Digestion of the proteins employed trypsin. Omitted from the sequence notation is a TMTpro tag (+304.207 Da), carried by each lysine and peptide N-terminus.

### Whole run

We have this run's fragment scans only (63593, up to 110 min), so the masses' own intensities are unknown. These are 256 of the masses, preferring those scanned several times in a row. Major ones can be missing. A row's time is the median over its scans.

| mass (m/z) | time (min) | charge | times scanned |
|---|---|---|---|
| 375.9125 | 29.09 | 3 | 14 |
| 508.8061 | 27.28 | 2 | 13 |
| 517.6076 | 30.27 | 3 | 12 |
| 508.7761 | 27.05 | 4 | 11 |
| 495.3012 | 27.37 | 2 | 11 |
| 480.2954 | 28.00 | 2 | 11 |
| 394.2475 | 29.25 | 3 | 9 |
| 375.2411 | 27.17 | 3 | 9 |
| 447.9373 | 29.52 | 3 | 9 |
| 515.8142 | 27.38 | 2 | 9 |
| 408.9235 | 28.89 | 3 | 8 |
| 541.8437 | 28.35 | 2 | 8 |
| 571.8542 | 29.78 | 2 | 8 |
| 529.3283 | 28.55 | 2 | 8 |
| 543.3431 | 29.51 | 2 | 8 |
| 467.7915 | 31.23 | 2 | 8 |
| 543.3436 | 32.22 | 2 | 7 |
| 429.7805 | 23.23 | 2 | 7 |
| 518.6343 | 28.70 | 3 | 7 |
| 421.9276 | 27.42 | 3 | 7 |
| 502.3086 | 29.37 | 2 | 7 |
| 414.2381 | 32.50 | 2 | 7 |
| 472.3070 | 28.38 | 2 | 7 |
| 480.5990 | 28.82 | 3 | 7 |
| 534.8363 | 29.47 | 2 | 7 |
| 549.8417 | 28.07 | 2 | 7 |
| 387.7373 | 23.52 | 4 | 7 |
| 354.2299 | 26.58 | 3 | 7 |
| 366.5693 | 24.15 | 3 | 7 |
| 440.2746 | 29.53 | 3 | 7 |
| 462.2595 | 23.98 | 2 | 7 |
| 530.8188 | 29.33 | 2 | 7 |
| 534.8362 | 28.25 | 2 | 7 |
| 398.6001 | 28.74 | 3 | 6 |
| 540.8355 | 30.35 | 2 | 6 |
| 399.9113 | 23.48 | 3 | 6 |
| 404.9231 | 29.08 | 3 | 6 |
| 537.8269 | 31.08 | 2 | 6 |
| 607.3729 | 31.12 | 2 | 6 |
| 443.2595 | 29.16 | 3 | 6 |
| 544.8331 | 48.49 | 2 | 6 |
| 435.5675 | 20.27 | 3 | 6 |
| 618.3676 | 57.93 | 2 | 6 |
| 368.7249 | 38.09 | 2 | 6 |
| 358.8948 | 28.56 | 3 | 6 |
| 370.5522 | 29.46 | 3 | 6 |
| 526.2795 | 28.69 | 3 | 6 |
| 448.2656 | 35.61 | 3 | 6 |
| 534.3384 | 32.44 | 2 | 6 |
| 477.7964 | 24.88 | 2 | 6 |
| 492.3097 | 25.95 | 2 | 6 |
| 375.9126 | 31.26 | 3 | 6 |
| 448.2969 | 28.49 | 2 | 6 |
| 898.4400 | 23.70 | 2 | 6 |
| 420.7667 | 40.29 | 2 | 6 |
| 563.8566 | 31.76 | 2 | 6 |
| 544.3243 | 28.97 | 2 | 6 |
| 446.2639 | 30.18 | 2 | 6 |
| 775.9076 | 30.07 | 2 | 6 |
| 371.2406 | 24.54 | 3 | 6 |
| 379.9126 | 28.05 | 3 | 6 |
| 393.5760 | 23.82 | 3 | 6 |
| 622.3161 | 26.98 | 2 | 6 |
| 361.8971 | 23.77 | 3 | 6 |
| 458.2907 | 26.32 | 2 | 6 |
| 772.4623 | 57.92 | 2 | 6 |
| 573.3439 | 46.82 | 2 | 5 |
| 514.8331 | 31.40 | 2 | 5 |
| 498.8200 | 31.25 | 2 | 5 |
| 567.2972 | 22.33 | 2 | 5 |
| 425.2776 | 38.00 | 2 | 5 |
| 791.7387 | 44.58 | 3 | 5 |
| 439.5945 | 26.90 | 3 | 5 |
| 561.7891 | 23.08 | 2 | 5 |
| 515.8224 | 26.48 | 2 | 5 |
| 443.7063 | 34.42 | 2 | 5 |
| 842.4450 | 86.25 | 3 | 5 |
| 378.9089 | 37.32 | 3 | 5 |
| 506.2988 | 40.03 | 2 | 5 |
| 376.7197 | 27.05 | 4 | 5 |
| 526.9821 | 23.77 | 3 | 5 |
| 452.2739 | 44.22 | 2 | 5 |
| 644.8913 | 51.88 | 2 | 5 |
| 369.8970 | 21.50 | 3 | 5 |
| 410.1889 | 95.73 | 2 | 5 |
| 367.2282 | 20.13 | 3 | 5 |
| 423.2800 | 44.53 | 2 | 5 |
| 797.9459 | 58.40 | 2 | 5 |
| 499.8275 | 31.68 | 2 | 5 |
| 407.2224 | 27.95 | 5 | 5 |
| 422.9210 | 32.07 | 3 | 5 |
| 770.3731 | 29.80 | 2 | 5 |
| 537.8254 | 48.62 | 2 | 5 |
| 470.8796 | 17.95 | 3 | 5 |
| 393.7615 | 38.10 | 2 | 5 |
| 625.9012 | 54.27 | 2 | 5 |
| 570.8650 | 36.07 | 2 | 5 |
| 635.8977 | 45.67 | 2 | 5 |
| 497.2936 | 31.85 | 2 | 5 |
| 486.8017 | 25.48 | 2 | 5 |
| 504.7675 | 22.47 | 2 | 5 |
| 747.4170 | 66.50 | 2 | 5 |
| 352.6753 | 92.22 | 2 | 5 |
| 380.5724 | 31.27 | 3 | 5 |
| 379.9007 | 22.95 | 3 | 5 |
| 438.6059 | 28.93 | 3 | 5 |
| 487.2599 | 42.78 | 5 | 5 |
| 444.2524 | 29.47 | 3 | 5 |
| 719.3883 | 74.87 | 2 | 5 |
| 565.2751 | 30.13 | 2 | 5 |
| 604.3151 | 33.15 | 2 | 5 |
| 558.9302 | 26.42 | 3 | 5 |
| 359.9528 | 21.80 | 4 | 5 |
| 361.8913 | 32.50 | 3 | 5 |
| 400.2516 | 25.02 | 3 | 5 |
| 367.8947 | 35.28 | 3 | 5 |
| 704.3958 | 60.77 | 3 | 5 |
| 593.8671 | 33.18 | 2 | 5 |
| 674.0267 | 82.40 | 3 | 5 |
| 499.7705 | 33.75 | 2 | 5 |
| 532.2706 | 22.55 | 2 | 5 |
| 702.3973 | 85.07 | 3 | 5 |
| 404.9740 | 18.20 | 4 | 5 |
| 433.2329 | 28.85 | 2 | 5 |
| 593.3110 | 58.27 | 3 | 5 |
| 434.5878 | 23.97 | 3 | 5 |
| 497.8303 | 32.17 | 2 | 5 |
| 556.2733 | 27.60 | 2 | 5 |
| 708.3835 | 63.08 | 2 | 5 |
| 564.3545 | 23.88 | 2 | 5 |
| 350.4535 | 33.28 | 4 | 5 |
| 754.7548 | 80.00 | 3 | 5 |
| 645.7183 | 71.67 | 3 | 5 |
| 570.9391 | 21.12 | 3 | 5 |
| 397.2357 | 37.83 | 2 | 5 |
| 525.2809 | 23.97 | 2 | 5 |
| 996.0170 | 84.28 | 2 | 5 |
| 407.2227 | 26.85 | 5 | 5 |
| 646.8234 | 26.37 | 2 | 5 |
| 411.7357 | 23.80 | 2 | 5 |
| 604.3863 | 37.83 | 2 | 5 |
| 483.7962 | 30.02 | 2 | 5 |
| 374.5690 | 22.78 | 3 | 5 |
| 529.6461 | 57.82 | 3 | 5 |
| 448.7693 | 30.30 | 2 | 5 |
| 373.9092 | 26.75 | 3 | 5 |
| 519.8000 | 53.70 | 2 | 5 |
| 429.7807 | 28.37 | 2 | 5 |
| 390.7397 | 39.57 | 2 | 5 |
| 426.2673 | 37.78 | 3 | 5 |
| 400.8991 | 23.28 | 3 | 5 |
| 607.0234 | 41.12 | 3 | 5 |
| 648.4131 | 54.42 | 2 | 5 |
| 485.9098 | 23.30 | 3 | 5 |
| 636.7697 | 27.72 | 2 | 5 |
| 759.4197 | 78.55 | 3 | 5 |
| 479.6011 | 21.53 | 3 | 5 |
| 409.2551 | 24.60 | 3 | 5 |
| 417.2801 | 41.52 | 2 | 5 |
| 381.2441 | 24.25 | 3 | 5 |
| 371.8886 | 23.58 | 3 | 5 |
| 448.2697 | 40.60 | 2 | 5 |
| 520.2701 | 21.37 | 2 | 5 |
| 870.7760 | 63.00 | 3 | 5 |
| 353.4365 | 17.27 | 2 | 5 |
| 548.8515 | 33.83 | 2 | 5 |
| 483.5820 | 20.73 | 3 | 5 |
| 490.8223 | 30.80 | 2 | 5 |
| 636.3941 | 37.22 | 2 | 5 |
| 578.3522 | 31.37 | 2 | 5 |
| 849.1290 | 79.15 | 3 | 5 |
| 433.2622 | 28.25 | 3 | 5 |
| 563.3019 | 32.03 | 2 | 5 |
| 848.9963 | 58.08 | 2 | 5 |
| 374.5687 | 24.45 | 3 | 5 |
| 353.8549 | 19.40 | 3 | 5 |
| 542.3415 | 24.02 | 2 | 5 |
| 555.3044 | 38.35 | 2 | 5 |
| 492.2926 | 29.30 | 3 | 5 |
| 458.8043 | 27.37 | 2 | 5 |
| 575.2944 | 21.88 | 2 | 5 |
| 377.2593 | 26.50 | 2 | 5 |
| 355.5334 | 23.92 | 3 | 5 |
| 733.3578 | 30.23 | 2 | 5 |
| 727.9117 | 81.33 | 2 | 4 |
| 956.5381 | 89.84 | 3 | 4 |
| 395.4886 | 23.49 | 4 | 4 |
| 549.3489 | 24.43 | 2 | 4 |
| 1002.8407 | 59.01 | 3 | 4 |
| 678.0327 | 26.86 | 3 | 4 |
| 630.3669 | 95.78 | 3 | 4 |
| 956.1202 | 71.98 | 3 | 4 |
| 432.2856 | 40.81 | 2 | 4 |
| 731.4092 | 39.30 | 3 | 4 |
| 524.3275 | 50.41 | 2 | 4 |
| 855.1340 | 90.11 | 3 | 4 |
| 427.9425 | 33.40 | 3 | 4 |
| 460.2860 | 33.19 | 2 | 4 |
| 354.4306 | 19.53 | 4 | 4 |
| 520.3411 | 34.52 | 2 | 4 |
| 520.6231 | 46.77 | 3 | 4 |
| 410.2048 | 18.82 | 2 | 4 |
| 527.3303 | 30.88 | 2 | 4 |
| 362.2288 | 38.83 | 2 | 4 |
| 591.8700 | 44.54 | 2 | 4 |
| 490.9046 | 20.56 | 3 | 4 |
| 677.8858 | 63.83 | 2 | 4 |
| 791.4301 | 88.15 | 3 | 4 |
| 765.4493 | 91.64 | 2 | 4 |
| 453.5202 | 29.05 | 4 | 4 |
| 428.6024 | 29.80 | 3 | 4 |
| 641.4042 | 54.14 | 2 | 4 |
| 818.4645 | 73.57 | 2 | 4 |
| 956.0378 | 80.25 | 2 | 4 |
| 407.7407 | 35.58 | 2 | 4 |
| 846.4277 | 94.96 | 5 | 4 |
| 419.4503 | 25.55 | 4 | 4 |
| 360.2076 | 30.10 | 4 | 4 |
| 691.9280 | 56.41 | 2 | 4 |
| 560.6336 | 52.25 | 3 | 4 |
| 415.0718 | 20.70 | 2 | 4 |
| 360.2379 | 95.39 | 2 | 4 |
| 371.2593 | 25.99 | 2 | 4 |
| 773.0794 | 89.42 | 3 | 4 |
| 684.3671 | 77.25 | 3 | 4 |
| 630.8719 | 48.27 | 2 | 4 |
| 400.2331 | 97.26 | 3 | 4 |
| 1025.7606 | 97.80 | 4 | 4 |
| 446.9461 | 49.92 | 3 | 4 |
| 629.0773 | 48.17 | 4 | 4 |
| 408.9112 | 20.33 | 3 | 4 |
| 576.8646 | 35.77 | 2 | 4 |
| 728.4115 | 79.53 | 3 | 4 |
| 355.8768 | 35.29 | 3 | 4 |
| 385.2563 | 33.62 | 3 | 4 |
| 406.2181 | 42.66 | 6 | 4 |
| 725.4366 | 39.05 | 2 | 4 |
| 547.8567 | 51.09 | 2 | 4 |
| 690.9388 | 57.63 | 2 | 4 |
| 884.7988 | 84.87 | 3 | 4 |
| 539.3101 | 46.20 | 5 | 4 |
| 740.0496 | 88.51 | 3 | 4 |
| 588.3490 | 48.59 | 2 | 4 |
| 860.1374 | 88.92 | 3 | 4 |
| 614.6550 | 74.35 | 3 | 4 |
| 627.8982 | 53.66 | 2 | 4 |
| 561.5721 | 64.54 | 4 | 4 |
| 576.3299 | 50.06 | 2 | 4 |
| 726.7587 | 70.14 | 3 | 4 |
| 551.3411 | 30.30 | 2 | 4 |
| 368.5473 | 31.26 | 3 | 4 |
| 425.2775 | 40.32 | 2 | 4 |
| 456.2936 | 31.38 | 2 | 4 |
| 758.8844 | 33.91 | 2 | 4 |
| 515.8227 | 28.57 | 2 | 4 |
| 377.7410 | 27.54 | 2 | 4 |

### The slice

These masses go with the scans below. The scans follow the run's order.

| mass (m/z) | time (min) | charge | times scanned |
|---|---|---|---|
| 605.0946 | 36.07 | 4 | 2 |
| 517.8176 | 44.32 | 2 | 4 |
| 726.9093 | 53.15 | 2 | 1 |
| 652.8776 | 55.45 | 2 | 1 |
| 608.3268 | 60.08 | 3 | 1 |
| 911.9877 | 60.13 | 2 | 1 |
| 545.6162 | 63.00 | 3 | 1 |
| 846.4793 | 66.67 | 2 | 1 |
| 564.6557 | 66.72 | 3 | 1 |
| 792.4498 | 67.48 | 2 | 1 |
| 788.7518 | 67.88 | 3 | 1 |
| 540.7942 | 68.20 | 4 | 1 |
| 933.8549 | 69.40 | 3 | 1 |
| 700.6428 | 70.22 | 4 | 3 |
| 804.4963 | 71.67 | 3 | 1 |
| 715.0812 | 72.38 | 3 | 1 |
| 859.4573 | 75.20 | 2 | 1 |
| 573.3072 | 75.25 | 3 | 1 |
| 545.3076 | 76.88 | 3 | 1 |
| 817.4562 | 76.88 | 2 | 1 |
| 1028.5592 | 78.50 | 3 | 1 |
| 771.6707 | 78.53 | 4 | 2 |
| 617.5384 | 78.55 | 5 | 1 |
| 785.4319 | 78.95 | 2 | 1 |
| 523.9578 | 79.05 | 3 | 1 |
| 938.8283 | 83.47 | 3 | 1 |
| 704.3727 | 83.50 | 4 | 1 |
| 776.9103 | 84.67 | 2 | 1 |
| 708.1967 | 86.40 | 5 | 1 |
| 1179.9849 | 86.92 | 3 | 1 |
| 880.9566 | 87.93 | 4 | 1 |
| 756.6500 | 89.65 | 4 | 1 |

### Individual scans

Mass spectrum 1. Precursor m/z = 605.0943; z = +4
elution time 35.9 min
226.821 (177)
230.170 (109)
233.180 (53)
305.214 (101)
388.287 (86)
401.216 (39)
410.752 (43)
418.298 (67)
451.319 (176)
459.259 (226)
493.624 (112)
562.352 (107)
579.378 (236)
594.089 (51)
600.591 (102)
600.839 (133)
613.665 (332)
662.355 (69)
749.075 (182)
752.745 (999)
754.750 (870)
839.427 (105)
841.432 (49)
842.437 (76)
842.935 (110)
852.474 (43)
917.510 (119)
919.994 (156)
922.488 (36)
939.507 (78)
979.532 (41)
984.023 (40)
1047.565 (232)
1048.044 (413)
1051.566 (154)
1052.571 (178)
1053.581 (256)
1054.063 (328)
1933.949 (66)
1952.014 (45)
Annotation: 305.214 -> tag ion; 418.298 -> b1; 451.319 -> y1; 459.259 -> b5++; 493.624 -> b7+++; 562.352 -> y2-NH3; 579.378 -> y2; 600.591 -> p-H2O++++; 600.839 -> p-NH3++++; 613.665 -> b11+++; 852.474 -> y5; 917.510 -> b5; 919.994 -> b11++; 922.488 -> y11++; 939.507 -> y6; 984.023 -> b12++
Proposed peptide: IRNNDKESTGDQK (confident, 99%)

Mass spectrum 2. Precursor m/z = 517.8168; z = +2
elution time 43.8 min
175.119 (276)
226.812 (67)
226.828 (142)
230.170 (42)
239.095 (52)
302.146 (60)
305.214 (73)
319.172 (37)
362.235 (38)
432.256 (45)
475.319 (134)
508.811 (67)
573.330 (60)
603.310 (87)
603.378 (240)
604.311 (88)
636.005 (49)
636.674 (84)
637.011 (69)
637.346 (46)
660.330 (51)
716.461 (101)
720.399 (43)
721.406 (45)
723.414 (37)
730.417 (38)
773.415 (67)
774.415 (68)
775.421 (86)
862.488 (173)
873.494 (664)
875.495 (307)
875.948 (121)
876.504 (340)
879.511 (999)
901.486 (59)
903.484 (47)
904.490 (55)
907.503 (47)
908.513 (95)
Annotation: 175.119 -> y1; 302.146 -> y3-NH3; 305.214 -> tag ion; 319.172 -> y3; 362.235 -> b1; 432.256 -> y4; 475.319 -> b2; 508.811 -> p-H2O++; 603.378 -> b3; 716.461 -> b4
Proposed peptide: GIQISGR (likely, 65%)

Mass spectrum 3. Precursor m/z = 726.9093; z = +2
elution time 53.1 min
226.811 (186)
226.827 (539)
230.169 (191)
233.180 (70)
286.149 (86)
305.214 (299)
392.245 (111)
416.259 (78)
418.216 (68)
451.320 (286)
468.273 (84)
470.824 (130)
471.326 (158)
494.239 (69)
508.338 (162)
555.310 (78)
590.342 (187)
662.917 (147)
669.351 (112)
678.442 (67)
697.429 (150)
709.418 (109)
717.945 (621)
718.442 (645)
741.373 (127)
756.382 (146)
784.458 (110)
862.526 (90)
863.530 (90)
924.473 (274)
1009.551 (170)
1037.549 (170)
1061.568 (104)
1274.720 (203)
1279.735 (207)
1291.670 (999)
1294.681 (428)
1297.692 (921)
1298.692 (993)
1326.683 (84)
Annotation: 286.149 -> y2-NH3; 305.214 -> tag ion; 392.245 -> b1; 416.259 -> y3; 555.310 -> b2; 669.351 -> b3; 697.429 -> y6; 756.382 -> b4; 784.458 -> y7; 924.473 -> b6; 1037.549 -> b7; 1061.568 -> y9
Proposed peptide: SYNSPAILQR (probable, 90%)

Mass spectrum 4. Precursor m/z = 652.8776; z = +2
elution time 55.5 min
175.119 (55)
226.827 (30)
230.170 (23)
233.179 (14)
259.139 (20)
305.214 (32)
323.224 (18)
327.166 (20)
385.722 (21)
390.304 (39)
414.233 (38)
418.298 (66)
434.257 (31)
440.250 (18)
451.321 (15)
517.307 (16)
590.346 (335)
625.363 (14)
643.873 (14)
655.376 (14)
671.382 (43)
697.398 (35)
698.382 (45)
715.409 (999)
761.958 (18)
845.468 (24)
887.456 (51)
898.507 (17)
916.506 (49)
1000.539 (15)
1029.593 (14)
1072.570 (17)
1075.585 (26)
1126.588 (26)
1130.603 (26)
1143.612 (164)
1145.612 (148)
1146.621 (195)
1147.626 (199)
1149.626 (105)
Annotation: 175.119 -> y1; 305.214 -> tag ion; 390.304 -> a1; 418.298 -> b1; 590.346 -> b3; 643.873 -> p-H2O++; 697.398 -> y6-H2O; 698.382 -> y6-NH3; 715.409 -> y6; 887.456 -> y8
Proposed peptide: IGDQVVDVR (likely, 70%)

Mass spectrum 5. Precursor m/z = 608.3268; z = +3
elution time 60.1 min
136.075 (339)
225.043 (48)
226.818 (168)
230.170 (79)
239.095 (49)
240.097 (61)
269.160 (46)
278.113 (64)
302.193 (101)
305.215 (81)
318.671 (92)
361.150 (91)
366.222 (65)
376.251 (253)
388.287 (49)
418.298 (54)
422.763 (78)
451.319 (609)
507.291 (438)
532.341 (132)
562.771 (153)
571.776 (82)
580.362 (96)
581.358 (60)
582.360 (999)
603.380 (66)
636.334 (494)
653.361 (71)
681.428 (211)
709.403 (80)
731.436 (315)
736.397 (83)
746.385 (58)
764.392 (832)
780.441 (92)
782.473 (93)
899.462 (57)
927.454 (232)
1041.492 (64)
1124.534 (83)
Annotation: 136.075 -> imm. Y; 278.113 -> internal YN; 305.215 -> tag ion; 376.251 -> b1; 451.319 -> y1; 507.291 -> b2; 582.360 -> y2; 636.334 -> b3; 681.428 -> y3; 736.397 -> a4; 746.385 -> b4-H2O; 764.392 -> b4; 782.473 -> y4; 899.462 -> a5; 927.454 -> b5; 1041.492 -> b6; 1124.534 -> b7-H2O
Proposed peptide: AMEQYNTVMK (confident, 99%)

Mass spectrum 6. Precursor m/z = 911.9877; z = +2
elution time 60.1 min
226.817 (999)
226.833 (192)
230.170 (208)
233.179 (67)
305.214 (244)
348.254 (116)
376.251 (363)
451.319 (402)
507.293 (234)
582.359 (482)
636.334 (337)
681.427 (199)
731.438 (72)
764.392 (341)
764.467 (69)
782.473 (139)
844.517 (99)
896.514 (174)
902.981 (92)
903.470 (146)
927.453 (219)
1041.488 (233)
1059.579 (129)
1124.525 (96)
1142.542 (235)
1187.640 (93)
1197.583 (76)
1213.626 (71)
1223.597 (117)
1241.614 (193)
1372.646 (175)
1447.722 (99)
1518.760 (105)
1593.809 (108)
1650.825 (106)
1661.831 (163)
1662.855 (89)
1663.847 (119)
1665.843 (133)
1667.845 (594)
Same neutral mass as scan 5, at another charge and at about the same time. Shared peaks include scan 5's b3, b4, b5, b6, y1, y2, y3 and y4.
Annotation: 305.214 -> tag ion; 348.254 -> a1; 376.251 -> b1; 451.319 -> y1; 507.293 -> b2; 582.359 -> y2; 636.334 -> b3; 681.427 -> y3; 764.392 -> b4; 764.467 -> y4-H2O; 782.473 -> y4; 896.514 -> y5; 902.981 -> p-H2O++; 903.470 -> p-NH3++; 927.453 -> b5; 1041.488 -> b6; 1059.579 -> y6; 1124.525 -> b7-H2O; 1142.542 -> b7; 1187.640 -> y7; 1223.597 -> b8-H2O; 1241.614 -> b8; 1372.646 -> b9; 1447.722 -> y9
Proposed peptide: AMEQYNTVMK (confident, 99%)

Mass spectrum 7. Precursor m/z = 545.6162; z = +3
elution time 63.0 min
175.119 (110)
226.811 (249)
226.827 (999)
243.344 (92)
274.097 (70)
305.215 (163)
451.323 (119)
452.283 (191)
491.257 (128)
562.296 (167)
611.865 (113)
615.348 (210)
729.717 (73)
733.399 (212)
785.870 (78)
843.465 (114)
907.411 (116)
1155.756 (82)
Annotation: 175.119 -> y1; 305.215 -> tag ion; 452.283 -> b1; 491.257 -> y4; 562.296 -> y5; 615.348 -> b2; 843.465 -> b4; 907.411 -> y8
Proposed peptide: FYLDTEASQTR (confident, 99%)

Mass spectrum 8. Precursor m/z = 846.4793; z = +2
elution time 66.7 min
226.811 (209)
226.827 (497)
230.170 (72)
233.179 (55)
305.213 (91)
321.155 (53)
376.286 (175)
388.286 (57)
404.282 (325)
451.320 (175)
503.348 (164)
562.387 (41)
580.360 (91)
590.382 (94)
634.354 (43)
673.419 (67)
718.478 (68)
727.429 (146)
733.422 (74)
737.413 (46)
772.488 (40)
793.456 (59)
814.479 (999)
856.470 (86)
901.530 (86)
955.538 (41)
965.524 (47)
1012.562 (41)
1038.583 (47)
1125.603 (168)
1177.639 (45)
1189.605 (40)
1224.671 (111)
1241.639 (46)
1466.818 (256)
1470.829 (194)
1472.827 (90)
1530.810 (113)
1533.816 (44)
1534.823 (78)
Annotation: 305.213 -> tag ion; 376.286 -> a1; 404.282 -> b1; 451.320 -> y1; 503.348 -> b2; 562.387 -> a3; 580.360 -> y2; 590.382 -> b3; 673.419 -> b4-CH4SO; 727.429 -> y3; 737.413 -> b4; 772.488 -> b5-CH4SO; 814.479 -> p-CH4SO++; 856.470 -> y4; 901.530 -> b6-CH4SO; 955.538 -> y5; 965.524 -> b6; 1125.603 -> y7-CH4SO; 1177.639 -> b8-CH4SO; 1189.605 -> y7; 1224.671 -> y8-CH4SO; 1241.639 -> b8
Proposed peptide: VVSM[Oxidation]VEFEK (confident, 99%)

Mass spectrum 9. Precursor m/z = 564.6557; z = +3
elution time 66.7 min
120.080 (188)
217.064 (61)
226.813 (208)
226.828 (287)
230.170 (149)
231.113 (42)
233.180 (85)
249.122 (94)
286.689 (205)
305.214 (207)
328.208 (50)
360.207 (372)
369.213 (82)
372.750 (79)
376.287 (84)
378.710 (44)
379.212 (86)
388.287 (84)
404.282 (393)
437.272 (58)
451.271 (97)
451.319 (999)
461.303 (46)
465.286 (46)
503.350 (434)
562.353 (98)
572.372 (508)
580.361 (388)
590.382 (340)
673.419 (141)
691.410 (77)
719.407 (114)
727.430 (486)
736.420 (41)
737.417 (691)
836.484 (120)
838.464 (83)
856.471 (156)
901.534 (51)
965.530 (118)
The same neutral mass as scan 8, at another charge and at about the same time. Recurring here: that scan's b2, b3, b4, b6, y1, y2, y3 and y4.
Annotation: 120.080 -> imm. F; 305.214 -> tag ion; 376.287 -> a1; 404.282 -> b1; 451.319 -> y1; 503.350 -> b2; 562.353 -> y2-H2O; 572.372 -> b3-H2O; 580.361 -> y2; 590.382 -> b3; 673.419 -> b4-CH4SO; 719.407 -> b4-H2O; 727.430 -> y3; 737.417 -> b4; 836.484 -> b5; 838.464 -> y4-H2O; 856.471 -> y4; 901.534 -> b6-CH4SO; 965.530 -> b6
Proposed peptide: VVSM[Oxidation]VEFEK (confident, 99%)

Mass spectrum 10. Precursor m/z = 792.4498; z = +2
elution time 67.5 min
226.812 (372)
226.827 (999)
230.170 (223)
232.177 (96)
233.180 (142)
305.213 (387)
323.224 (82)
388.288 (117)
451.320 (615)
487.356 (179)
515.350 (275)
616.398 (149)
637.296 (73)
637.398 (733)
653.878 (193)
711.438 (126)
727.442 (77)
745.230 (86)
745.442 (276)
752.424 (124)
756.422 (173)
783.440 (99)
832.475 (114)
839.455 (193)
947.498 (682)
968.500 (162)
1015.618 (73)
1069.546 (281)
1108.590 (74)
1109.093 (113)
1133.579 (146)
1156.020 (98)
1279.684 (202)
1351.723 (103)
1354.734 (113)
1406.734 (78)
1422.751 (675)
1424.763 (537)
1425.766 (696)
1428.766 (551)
Annotation: 305.213 -> tag ion; 451.320 -> y1; 487.356 -> a2; 515.350 -> b2; 616.398 -> b3; 637.398 -> y2; 745.442 -> b4; 752.424 -> y3; 783.440 -> p-H2O++; 832.475 -> b5; 839.455 -> y4; 947.498 -> b6; 968.500 -> y5; 1069.546 -> y6; 1133.579 -> b7
Proposed peptide: PLTESDWK (confident, 99%)

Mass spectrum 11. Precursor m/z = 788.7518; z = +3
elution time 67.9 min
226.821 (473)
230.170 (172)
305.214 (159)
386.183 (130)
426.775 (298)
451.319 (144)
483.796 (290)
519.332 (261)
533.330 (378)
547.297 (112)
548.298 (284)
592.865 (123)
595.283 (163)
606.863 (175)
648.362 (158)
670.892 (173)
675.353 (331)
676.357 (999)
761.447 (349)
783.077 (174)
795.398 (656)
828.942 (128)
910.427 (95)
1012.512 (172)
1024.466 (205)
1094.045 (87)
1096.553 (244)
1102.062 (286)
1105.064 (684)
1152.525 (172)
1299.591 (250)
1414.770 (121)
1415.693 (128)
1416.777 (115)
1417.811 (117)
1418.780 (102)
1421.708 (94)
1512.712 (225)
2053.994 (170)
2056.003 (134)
Annotation: 305.214 -> tag ion; 426.775 -> b2++; 483.796 -> b3++; 533.330 -> b4++; 595.283 -> y5; 606.863 -> b5++; 670.892 -> b6++; 783.077 -> p-NH3+++; 795.398 -> y7; 828.942 -> b9++; 910.427 -> y8; 1024.466 -> y9; 1152.525 -> y10; 1299.591 -> y11; 1512.712 -> y13
Proposed peptide: KDNVFQNDSIFTGDR (confident, 99%)

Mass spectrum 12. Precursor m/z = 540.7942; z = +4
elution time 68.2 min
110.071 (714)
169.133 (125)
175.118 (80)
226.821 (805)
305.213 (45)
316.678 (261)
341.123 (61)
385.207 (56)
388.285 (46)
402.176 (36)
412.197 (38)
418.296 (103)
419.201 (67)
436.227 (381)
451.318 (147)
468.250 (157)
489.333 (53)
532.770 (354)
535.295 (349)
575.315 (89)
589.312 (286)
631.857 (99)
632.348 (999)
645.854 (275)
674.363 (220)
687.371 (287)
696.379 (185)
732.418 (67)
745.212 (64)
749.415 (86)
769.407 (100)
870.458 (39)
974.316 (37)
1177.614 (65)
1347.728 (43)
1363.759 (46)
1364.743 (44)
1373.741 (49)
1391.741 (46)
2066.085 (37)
Annotation: 110.071 -> imm. H; 175.118 -> y1; 305.213 -> tag ion; 316.678 -> y5++; 385.207 -> y6++; 419.201 -> y3-NH3; 436.227 -> y3; 468.250 -> b5++; 532.770 -> b6++; 535.295 -> y4; 589.312 -> b7++; 632.348 -> y5; 645.854 -> b8++; 687.371 -> b9-H2O++; 696.379 -> b9++; 769.407 -> y6; 870.458 -> y7; 1177.614 -> b7; 1363.759 -> a9; 1373.741 -> b9-H2O; 1391.741 -> b9
Proposed peptide: MLRDDEILTHPVFNR (confident, 98%)

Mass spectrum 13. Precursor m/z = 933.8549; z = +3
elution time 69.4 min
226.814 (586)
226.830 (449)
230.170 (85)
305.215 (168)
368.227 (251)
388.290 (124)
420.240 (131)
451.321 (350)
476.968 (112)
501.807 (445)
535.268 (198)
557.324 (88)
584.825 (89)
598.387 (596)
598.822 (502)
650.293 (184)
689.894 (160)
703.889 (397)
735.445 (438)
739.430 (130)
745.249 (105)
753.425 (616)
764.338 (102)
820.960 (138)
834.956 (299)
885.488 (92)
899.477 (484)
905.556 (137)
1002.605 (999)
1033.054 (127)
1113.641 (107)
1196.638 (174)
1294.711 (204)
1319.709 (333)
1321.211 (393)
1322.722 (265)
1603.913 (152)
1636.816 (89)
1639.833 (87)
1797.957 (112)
Annotation: 305.215 -> tag ion; 368.227 -> y3++; 420.240 -> b1; 451.321 -> y1; 501.807 -> y6++; 535.268 -> b2; 557.324 -> y7-H2O++; 598.387 -> y2; 598.822 -> b5++; 650.293 -> b3; 703.889 -> b7++; 735.445 -> y3; 753.425 -> b8++; 764.338 -> b4; 834.956 -> b9++; 899.477 -> b10++; 905.556 -> y5; 1002.605 -> y6; 1033.054 -> b13++; 1113.641 -> y7-H2O; 1196.638 -> b5; 1294.711 -> y8; 1603.913 -> y11; 1797.957 -> b10
Proposed peptide: DDDNKPLVYEPGLHFK (confident, 99%)

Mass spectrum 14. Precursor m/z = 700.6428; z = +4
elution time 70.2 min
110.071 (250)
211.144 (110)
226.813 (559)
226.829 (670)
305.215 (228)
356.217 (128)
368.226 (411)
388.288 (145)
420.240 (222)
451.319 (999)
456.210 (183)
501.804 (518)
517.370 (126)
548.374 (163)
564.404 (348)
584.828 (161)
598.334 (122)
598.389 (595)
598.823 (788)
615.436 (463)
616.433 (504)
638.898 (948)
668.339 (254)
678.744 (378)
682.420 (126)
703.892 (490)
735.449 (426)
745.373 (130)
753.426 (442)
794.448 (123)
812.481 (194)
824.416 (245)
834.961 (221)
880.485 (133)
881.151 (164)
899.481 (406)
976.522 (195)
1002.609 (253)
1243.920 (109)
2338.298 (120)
Same neutral mass as scan 13, at another charge. The peaks in common include that scan's b9++, b10++, y1, y2, y3, y3++, y6 and y6++.
Annotation: 110.071 -> imm. H; 211.144 -> internal PL; 305.215 -> tag ion; 368.226 -> y3++; 420.240 -> b1; 451.319 -> y1; 501.804 -> y6++; 598.389 -> y2; 598.823 -> b5++; 703.892 -> b7++; 735.449 -> y3; 753.426 -> b8++; 834.961 -> b9++; 899.481 -> b10++; 976.522 -> b12++; 1002.609 -> y6
Proposed peptide: DDDNKPLVYEPGLHFK (confident, 99%)

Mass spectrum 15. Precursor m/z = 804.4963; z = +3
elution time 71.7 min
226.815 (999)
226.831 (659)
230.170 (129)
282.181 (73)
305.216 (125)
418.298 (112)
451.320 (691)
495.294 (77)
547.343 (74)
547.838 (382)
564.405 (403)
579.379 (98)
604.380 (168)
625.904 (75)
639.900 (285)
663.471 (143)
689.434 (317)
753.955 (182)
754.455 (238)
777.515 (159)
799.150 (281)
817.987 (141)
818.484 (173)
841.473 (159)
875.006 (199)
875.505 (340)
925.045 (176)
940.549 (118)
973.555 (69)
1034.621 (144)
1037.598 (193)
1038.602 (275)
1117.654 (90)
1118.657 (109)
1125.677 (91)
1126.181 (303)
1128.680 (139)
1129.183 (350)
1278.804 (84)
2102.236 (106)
Annotation: 305.216 -> tag ion; 418.298 -> b1; 451.320 -> y1; 547.343 -> b2; 547.838 -> b4++; 564.405 -> y2; 604.380 -> b5++; 639.900 -> b6++; 663.471 -> y3; 689.434 -> b7++; 753.955 -> b8++; 754.455 -> b8++ 13C; 777.515 -> y4; 817.987 -> b9++; 818.484 -> b9++ 13C; 875.006 -> b10++; 875.505 -> b10++ 13C; 1034.621 -> y6
Proposed peptide: LEKDLAVEQNVIK (confident, 99%)

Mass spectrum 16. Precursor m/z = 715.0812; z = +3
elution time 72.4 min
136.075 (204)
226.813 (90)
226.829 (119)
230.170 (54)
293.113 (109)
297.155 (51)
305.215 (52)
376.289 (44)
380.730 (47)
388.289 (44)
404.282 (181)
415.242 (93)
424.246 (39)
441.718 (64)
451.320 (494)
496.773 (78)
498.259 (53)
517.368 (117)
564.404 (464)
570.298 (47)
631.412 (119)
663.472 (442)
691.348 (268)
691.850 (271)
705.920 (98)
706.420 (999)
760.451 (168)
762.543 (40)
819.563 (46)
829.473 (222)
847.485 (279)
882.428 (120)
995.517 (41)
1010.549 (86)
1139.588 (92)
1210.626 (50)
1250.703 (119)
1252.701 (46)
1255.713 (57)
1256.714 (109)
Annotation: 136.075 -> imm. Y; 293.113 -> internal YE; 305.215 -> tag ion; 376.289 -> a1; 404.282 -> b1; 451.320 -> y1; 517.368 -> b2; 564.404 -> y2; 631.412 -> b3; 663.472 -> y3; 760.451 -> b4; 762.543 -> y4; 819.563 -> y5; 829.473 -> b5-H2O; 847.485 -> b5; 1010.549 -> b6; 1139.588 -> b7; 1210.626 -> b8
Proposed peptide: VLNESYEANGVVLK (confident, 99%)

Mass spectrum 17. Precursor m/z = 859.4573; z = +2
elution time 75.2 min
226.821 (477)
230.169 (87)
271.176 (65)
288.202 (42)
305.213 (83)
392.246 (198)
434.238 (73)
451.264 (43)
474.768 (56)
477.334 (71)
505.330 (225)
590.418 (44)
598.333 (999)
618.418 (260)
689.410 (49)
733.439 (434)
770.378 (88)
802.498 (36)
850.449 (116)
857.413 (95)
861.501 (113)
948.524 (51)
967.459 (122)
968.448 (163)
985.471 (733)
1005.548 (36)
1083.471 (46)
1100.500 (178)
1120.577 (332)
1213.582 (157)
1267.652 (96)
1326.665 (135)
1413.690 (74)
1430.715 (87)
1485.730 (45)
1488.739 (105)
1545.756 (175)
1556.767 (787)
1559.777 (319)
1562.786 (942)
Annotation: 271.176 -> y2-NH3; 288.202 -> y2; 305.213 -> tag ion; 392.246 -> b1; 434.238 -> y3-NH3; 451.264 -> y3; 477.334 -> a2; 505.330 -> b2; 590.418 -> a3; 598.333 -> y4; 618.418 -> b3; 733.439 -> b4; 770.378 -> y6; 850.449 -> p-H2O++; 857.413 -> y7; 861.501 -> b5; 948.524 -> b6; 967.459 -> y8-H2O; 968.448 -> y8-NH3; 985.471 -> y8; 1005.548 -> b7; 1083.471 -> y9-NH3; 1100.500 -> y9; 1120.577 -> b8; 1213.582 -> y10; 1267.652 -> b9; 1326.665 -> y11; 1413.690 -> b10-NH3; 1430.715 -> b10
Proposed peptide: SLIDQSGDFYLR (confident, 99%)

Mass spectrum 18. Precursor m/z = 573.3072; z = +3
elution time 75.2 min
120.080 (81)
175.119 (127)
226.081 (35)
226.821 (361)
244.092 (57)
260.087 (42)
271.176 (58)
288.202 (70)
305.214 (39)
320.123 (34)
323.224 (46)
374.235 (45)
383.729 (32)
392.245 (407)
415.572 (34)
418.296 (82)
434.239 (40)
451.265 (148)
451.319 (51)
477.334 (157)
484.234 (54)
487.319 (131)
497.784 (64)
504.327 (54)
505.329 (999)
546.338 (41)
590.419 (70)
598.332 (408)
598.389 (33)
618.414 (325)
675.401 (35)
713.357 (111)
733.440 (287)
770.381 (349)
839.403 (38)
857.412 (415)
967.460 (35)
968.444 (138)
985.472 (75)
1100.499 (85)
Same neutral mass as scan 17, in a different charge state and at about the same time. Recurring here: scan 17's b4, y2, y3, y4, y6, y7, y8 and y9.
Annotation: 120.080 -> imm. F; 175.119 -> y1; 244.092 -> internal DQ; 260.087 -> internal SGD; 271.176 -> y2-NH3; 288.202 -> y2; 305.214 -> tag ion; 320.123 -> internal GDF; 392.245 -> b1; 434.239 -> y3-NH3; 451.265 -> y3; 477.334 -> a2; 484.234 -> y8-H2O++; 487.319 -> b2-H2O; 505.329 -> b2; 590.419 -> a3; 598.332 -> y4; 618.414 -> b3; 713.357 -> y5; 733.440 -> b4; 770.381 -> y6; 839.403 -> y7-H2O; 857.412 -> y7; 967.460 -> y8-H2O; 968.444 -> y8-NH3; 985.472 -> y8; 1100.499 -> y9
Proposed peptide: SLIDQSGDFYLR (confident, 99%)

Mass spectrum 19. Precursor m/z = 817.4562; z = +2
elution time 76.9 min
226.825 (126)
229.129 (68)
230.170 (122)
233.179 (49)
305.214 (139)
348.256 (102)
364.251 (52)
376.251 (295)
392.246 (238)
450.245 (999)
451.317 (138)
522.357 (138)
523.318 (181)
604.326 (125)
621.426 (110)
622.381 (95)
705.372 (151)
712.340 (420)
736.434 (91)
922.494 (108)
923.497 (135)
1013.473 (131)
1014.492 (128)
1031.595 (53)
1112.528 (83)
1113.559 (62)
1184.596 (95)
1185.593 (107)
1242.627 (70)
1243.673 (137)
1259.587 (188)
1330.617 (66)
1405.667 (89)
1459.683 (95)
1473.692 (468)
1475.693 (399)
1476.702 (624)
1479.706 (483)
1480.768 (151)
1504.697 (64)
Annotation: 305.214 -> tag ion; 364.251 -> a1; 392.246 -> b1; 451.317 -> y1; 522.357 -> y2; 604.326 -> b3; 621.426 -> y3
Proposed peptide: SPDFFDVAK (probable, 90%)

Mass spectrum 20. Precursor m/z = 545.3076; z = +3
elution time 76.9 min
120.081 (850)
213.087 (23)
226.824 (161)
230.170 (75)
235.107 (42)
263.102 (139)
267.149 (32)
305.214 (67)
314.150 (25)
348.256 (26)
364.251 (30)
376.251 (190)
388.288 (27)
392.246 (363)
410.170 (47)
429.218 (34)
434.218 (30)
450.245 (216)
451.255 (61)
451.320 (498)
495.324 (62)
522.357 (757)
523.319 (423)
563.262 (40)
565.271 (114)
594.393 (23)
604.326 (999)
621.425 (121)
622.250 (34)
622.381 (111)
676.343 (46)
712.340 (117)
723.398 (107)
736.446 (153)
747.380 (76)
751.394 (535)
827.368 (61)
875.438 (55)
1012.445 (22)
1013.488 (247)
Same neutral mass as scan 19, at another charge and at about the same time. Recurring here: that scan's b1, b3, y1, y2 and y3.
Annotation: 120.081 -> imm. F; 213.087 -> internal PD; 235.107 -> internal DF-CO; 263.102 -> internal DF; 305.214 -> tag ion; 364.251 -> a1; 392.246 -> b1; 410.170 -> internal DFF; 451.320 -> y1; 522.357 -> y2; 604.326 -> b3; 621.425 -> y3; 622.250 -> internal PDFFD; 723.398 -> a4; 736.446 -> y4; 751.394 -> b4; 1013.488 -> b6
Proposed peptide: SPDFFDVAK (confident, 99%)

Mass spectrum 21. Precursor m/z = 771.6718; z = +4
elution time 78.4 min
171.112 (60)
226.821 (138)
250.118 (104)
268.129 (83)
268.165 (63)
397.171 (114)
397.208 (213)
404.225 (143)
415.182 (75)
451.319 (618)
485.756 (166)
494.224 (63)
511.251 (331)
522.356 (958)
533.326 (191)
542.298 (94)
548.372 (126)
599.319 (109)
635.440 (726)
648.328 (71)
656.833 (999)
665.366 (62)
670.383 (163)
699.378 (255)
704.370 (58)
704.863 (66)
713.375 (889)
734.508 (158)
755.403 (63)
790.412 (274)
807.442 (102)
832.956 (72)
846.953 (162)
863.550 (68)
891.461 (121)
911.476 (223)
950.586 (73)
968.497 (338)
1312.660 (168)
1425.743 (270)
Annotation: 171.112 -> internal GL; 268.165 -> internal IPG; 397.208 -> internal PGLE; 404.225 -> b4++; 415.182 -> internal PTSE; 451.319 -> y1; 485.756 -> b5++; 511.251 -> internal PGLEN; 522.356 -> y2; 533.326 -> b2; 542.298 -> b6++; 599.319 -> b7++; 635.440 -> y3; 656.833 -> b8++; 670.383 -> b3; 704.370 -> b9-H2O++; 704.863 -> b9-NH3++; 713.375 -> b9++; 734.508 -> y4; 790.412 -> b11++; 807.442 -> b4; 846.953 -> b12++; 863.550 -> y5; 911.476 -> b13++; 950.586 -> y6; 968.497 -> b14++; 1312.660 -> b8; 1425.743 -> b9
Proposed peptide: LDHHYLNDIPGLENPTSEVLAK (confident, 99%)

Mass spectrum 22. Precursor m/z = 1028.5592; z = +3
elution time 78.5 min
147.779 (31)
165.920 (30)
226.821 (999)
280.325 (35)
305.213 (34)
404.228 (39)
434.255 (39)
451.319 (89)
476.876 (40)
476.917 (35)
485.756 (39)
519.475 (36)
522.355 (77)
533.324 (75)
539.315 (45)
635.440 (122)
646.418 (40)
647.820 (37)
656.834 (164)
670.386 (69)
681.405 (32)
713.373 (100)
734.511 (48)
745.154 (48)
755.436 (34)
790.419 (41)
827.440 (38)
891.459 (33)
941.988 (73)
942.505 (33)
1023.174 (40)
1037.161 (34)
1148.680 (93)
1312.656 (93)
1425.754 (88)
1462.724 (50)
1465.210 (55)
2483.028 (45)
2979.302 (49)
The same neutral mass as scan 21, at another charge and at about the same time. Recurring here: scan 21's b8++, b9, b9++, b11++, y1, y2, y3 and y4.
Annotation: 305.213 -> tag ion; 404.228 -> b4++; 451.319 -> y1; 485.756 -> b5++; 522.355 -> y2; 533.324 -> b2; 635.440 -> y3; 647.820 -> b8-H2O++; 656.834 -> b8++; 670.386 -> b3; 713.373 -> b9++; 734.511 -> y4; 790.419 -> b11++; 1148.680 -> y8; 1312.656 -> b8; 1425.754 -> b9
Proposed peptide: LDHHYLNDIPGLENPTSEVLAK (confident, 99%)

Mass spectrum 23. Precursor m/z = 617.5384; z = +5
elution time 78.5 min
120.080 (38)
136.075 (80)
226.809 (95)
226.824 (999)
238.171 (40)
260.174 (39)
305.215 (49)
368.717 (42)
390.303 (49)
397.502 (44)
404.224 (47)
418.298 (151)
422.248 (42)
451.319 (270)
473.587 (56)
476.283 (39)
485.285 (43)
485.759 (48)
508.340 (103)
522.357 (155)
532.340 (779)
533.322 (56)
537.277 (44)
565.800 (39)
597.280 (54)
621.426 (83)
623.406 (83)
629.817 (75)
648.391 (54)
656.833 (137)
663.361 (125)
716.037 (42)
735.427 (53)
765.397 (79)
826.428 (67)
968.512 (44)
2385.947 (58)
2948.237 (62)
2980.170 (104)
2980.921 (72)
The same neutral mass as scan 22, in a different charge state and at about the same time. Recurring here: that scan's b2, b4++, b5++, b8++, y1 and y2.
Annotation: 136.075 -> imm. Y; 305.215 -> tag ion; 390.303 -> a1; 404.224 -> b4++; 418.298 -> b1; 451.319 -> y1; 485.759 -> b5++; 522.357 -> y2; 533.322 -> b2; 656.833 -> b8++
Proposed peptide: LDHHYLNDIPGLENPTSEVLAK (probable, 90%)

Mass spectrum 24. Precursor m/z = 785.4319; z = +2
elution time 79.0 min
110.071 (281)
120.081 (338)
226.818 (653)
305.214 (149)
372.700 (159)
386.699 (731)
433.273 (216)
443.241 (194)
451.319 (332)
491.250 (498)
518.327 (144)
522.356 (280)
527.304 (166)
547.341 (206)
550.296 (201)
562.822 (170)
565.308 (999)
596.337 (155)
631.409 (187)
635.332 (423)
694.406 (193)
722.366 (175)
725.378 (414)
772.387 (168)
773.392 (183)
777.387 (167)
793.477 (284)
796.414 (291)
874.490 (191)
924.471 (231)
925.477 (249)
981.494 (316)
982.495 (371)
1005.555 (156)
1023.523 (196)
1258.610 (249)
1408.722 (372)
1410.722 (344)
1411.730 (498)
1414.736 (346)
Annotation: 120.081 -> imm. F; 305.214 -> tag ion; 547.341 -> b2; 565.308 -> y5; 694.406 -> b3; 777.387 -> y7; 793.477 -> b4; 1005.555 -> b6; 1023.523 -> y9
Proposed peptide: LEFVPDGGLYR (probable, 90%)

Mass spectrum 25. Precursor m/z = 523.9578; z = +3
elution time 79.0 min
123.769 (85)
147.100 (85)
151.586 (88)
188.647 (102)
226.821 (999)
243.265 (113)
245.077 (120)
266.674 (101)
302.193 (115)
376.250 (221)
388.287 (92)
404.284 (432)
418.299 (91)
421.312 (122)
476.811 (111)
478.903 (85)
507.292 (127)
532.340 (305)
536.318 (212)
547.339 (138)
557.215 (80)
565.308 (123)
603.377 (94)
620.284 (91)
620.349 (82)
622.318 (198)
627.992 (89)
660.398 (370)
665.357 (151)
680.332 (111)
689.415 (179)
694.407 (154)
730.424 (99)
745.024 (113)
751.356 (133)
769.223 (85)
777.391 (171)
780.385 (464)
The same neutral mass as scan 24, in a different charge state and at about the same time. Shared peaks include scan 24's b2, b3, y5 and y7.
Annotation: 418.299 -> b1; 547.339 -> b2; 565.308 -> y5; 680.332 -> y6; 694.407 -> b3; 777.391 -> y7
Proposed peptide: LEFVPDGGLYR (probable, 90%)

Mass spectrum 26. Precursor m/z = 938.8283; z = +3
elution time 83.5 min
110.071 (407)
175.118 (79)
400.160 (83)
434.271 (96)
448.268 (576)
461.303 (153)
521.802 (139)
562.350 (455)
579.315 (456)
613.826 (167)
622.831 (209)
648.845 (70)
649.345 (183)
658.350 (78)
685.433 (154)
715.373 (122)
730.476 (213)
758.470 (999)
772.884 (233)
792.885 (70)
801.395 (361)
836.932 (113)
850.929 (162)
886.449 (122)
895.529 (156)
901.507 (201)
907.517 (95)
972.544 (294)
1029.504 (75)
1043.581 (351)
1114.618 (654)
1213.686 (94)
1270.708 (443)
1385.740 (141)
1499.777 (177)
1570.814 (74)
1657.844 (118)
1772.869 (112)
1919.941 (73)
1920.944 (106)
Annotation: 110.071 -> imm. H; 175.118 -> y1; 400.160 -> internal HFD; 448.268 -> b6++; 461.303 -> b2; 521.802 -> b7++; 562.350 -> b3; 579.315 -> b8++; 613.826 -> b9-H2O++; 622.831 -> b9++; 649.345 -> b10-H2O++; 658.350 -> b10++; 685.433 -> y6; 715.373 -> b11++; 730.476 -> a5; 758.470 -> b5; 772.884 -> b12++; 792.885 -> b13-NH3++; 801.395 -> b13++; 850.929 -> b14++; 886.449 -> b15++; 895.529 -> b6; 901.507 -> y8; 972.544 -> y9; 1043.581 -> y10; 1114.618 -> y11; 1213.686 -> y12; 1270.708 -> y13; 1385.740 -> y14; 1499.777 -> y15; 1570.814 -> y16; 1657.844 -> y17; 1772.869 -> y18; 1919.941 -> y19; 1920.944 -> y19 13C
Proposed peptide: GVTPVHFDSANDGVAAASEAVNLLR (confident, 99%)

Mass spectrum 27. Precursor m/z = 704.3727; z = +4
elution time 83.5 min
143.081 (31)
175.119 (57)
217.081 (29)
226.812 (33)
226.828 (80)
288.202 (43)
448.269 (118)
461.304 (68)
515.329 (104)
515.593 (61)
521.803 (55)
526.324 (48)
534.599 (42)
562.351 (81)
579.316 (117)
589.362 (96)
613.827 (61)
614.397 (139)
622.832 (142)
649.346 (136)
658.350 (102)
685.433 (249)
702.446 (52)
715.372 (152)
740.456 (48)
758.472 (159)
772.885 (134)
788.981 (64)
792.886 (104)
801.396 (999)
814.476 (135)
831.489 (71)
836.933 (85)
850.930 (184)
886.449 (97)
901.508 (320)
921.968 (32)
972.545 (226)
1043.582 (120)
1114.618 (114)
Same neutral mass as scan 26, at another charge and at about the same time. The peaks in common include scan 26's b14++, b15++, y1, y6, y8, y9, y10 and y11.
Annotation: 143.081 -> internal AA; 175.119 -> y1; 217.081 -> internal SE; 288.202 -> y2; 448.269 -> b6++; 461.304 -> b2; 515.329 -> y4; 521.803 -> b7++; 562.351 -> b3; 579.316 -> b8++; 613.827 -> b9-H2O++; 614.397 -> y5; 622.832 -> b9++; 649.346 -> b10-H2O++; 658.350 -> b10++; 685.433 -> y6; 715.372 -> b11++; 740.456 -> b5-H2O; 758.472 -> b5; 772.885 -> b12++; 792.886 -> b13-NH3++; 801.396 -> b13++; 814.476 -> y7; 850.930 -> b14++; 886.449 -> b15++; 901.508 -> y8; 921.968 -> b16++; 972.545 -> y9; 1043.582 -> y10; 1114.618 -> y11
Proposed peptide: GVTPVHFDSANDGVAAASEAVNLLR (confident, 99%)

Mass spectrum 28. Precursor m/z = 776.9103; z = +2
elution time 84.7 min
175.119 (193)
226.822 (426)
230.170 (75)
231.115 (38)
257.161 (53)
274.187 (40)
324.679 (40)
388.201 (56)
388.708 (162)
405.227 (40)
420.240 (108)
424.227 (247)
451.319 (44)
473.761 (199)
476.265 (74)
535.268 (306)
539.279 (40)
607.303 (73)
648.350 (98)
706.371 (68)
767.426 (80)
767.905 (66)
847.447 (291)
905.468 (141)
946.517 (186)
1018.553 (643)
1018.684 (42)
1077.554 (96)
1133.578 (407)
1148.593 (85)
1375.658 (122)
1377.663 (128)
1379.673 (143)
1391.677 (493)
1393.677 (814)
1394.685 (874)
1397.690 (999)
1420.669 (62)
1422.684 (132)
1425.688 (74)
Annotation: 175.119 -> y1; 257.161 -> y2-NH3; 274.187 -> y2; 388.201 -> y3-NH3; 405.227 -> y3; 420.240 -> b1; 476.265 -> y4; 535.268 -> b2; 607.303 -> y5; 648.350 -> b3; 706.371 -> y6; 767.905 -> p-H2O++; 847.447 -> b5; 905.468 -> y8; 946.517 -> b6; 1018.553 -> y9; 1077.554 -> b7; 1133.578 -> y10; 1148.593 -> b8
Proposed peptide: DDLQAVMAMVR (confident, 99%)

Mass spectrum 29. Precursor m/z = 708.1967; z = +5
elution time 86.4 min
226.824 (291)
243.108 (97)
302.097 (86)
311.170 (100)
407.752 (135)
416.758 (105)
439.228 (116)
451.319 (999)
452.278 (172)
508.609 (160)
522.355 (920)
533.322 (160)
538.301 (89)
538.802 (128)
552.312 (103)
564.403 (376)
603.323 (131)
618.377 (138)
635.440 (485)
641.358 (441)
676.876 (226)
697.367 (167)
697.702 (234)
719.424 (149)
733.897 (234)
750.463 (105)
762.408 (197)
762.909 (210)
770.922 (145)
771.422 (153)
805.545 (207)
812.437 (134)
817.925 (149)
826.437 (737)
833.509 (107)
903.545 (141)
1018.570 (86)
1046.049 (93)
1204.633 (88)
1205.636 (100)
Annotation: 243.108 -> internal NQ; 311.170 -> internal PVN; 439.228 -> internal QPVN; 451.319 -> y1; 522.355 -> y2; 533.322 -> b6++; 552.312 -> internal PVNQI; 635.440 -> y3; 641.358 -> b8++; 676.876 -> b9++; 733.897 -> b10++; 750.463 -> y4; 762.408 -> b11++; 762.909 -> b11++ 13C; 817.925 -> b12-NH3++; 826.437 -> b12++; 833.509 -> y5-H2O
Proposed peptide: RLVTYQTDANGQPVNQILVEAATDIAK (probable, 90%)

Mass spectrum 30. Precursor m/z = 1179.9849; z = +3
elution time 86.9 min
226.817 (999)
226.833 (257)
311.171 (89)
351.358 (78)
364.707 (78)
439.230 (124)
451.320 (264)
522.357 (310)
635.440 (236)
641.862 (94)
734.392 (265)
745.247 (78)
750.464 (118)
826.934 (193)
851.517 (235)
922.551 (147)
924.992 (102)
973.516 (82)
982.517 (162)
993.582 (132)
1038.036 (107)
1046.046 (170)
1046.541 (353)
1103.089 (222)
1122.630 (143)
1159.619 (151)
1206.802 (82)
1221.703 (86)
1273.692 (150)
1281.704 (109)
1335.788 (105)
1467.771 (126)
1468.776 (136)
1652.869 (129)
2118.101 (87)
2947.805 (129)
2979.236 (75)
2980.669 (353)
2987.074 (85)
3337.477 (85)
Compared with scan 29, this peptide measures about 0.99 Da heavier. Shared peaks include scan 29's y1, y2, y3 and y4. Moved by the same mass, divided by the ion's charge: that scan's b10++ to 734.392, b12++ to 826.934.
Annotation: 311.171 -> internal PVN; 439.230 -> internal QPVN; 451.320 -> y1; 522.357 -> y2; 635.440 -> y3; 734.392 -> b10++; 750.464 -> y4; 826.934 -> b12++; 851.517 -> y5; 922.551 -> y6; 924.992 -> b14++; 993.582 -> y7; 1046.046 -> b16++; 1046.541 -> b16++ 13C; 1122.630 -> y8; 1221.703 -> y9; 1281.704 -> b8; 1467.771 -> b10; 1468.776 -> b10 13C; 1652.869 -> b12
Proposed peptide: RLVTYQTDAN[Deamidated]GQPVNQILVEAATDIAK (probable, 95%)

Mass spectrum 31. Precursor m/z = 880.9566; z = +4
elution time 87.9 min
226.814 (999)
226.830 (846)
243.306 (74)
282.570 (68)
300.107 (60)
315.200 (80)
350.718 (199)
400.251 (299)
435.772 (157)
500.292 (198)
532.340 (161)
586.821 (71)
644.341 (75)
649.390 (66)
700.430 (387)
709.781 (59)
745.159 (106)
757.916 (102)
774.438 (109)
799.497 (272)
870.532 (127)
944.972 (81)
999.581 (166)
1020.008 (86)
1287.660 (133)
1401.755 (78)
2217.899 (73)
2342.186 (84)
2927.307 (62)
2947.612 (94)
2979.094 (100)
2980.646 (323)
Annotation: 532.340 -> b2; 586.821 -> y8++; 644.341 -> y9++; 700.430 -> b4; 774.438 -> y4; 799.497 -> b5; 870.532 -> b6; 944.972 -> y14++; 999.581 -> b7; 1287.660 -> y9
Proposed peptide: NLPAVAELGTASGFDMELLDNGNLGHEK (probable, 90%)

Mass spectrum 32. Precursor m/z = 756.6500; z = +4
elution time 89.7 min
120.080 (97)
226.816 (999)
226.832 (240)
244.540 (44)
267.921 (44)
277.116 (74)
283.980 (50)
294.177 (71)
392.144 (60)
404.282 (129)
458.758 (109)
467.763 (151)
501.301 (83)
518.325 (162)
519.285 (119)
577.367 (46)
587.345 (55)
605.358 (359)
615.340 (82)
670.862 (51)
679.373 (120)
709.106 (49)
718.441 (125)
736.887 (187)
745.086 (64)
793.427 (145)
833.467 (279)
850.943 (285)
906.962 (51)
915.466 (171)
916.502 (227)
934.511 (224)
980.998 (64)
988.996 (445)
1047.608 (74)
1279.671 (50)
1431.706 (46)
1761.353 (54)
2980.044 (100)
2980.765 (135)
Annotation: 120.080 -> imm. F; 277.116 -> internal FE; 392.144 -> internal FED; 404.282 -> b1; 501.301 -> b2-NH3; 518.325 -> b2; 519.285 -> y5; 577.367 -> a3; 587.345 -> b3-H2O; 605.358 -> b3; 615.340 -> y8++; 670.862 -> y9-NH3++; 679.373 -> y9++; 718.441 -> b4; 736.887 -> y10++; 793.427 -> y11++; 833.467 -> b5; 850.943 -> y12++; 915.466 -> y13++; 916.502 -> b6-H2O; 934.511 -> b6; 988.996 -> y14++; 1047.608 -> b7
Proposed peptide: VNSLDTLFEDIDQYKDSSVAR (confident, 99%)

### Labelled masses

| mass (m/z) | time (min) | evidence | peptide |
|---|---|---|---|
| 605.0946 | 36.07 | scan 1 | IRNNDKESTGDQK |
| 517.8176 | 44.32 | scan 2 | GIQISGR (uncertain) |
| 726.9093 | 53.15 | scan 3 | SYNSPAILQR |
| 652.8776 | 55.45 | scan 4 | IGDQVVDVR (uncertain) |
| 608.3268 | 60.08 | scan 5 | AMEQYNTVMK |
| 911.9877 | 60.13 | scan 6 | AMEQYNTVMK |
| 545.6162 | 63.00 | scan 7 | FYLDTEASQTR |
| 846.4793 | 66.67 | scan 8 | VVSM[Oxidation]VEFEK |
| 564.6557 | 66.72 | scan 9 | VVSM[Oxidation]VEFEK |
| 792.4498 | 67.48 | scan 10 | PLTESDWK |
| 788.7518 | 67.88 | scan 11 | KDNVFQNDSIFTGDR |
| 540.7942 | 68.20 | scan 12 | MLRDDEILTHPVFNR |
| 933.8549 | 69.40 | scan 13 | DDDNKPLVYEPGLHFK |
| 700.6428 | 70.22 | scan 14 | DDDNKPLVYEPGLHFK |
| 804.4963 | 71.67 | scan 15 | LEKDLAVEQNVIK |
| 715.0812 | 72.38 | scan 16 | VLNESYEANGVVLK |
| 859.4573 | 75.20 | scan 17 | SLIDQSGDFYLR |
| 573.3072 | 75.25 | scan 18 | SLIDQSGDFYLR |
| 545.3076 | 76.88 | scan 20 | SPDFFDVAK |
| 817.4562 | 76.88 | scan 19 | SPDFFDVAK |
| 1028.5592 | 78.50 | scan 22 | LDHHYLNDIPGLENPTSEVLAK |
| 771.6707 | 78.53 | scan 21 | LDHHYLNDIPGLENPTSEVLAK |
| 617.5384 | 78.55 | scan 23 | LDHHYLNDIPGLENPTSEVLAK |
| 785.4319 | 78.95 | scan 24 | LEFVPDGGLYR |
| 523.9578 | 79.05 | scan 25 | LEFVPDGGLYR |
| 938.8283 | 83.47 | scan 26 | GVTPVHFDSANDGVAAASEAVNLLR |
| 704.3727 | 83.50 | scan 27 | GVTPVHFDSANDGVAAASEAVNLLR |
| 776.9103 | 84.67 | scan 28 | DDLQAVMAMVR |
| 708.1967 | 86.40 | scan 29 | RLVTYQTDANGQPVNQILVEAATDIAK |
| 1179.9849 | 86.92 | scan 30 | RLVTYQTDAN[Deamidated]GQPVNQILVEAATDIAK |
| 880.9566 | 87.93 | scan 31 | NLPAVAELGTASGFDMELLDNGNLGHEK |
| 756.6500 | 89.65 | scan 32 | VNSLDTLFEDIDQYKDSSVAR |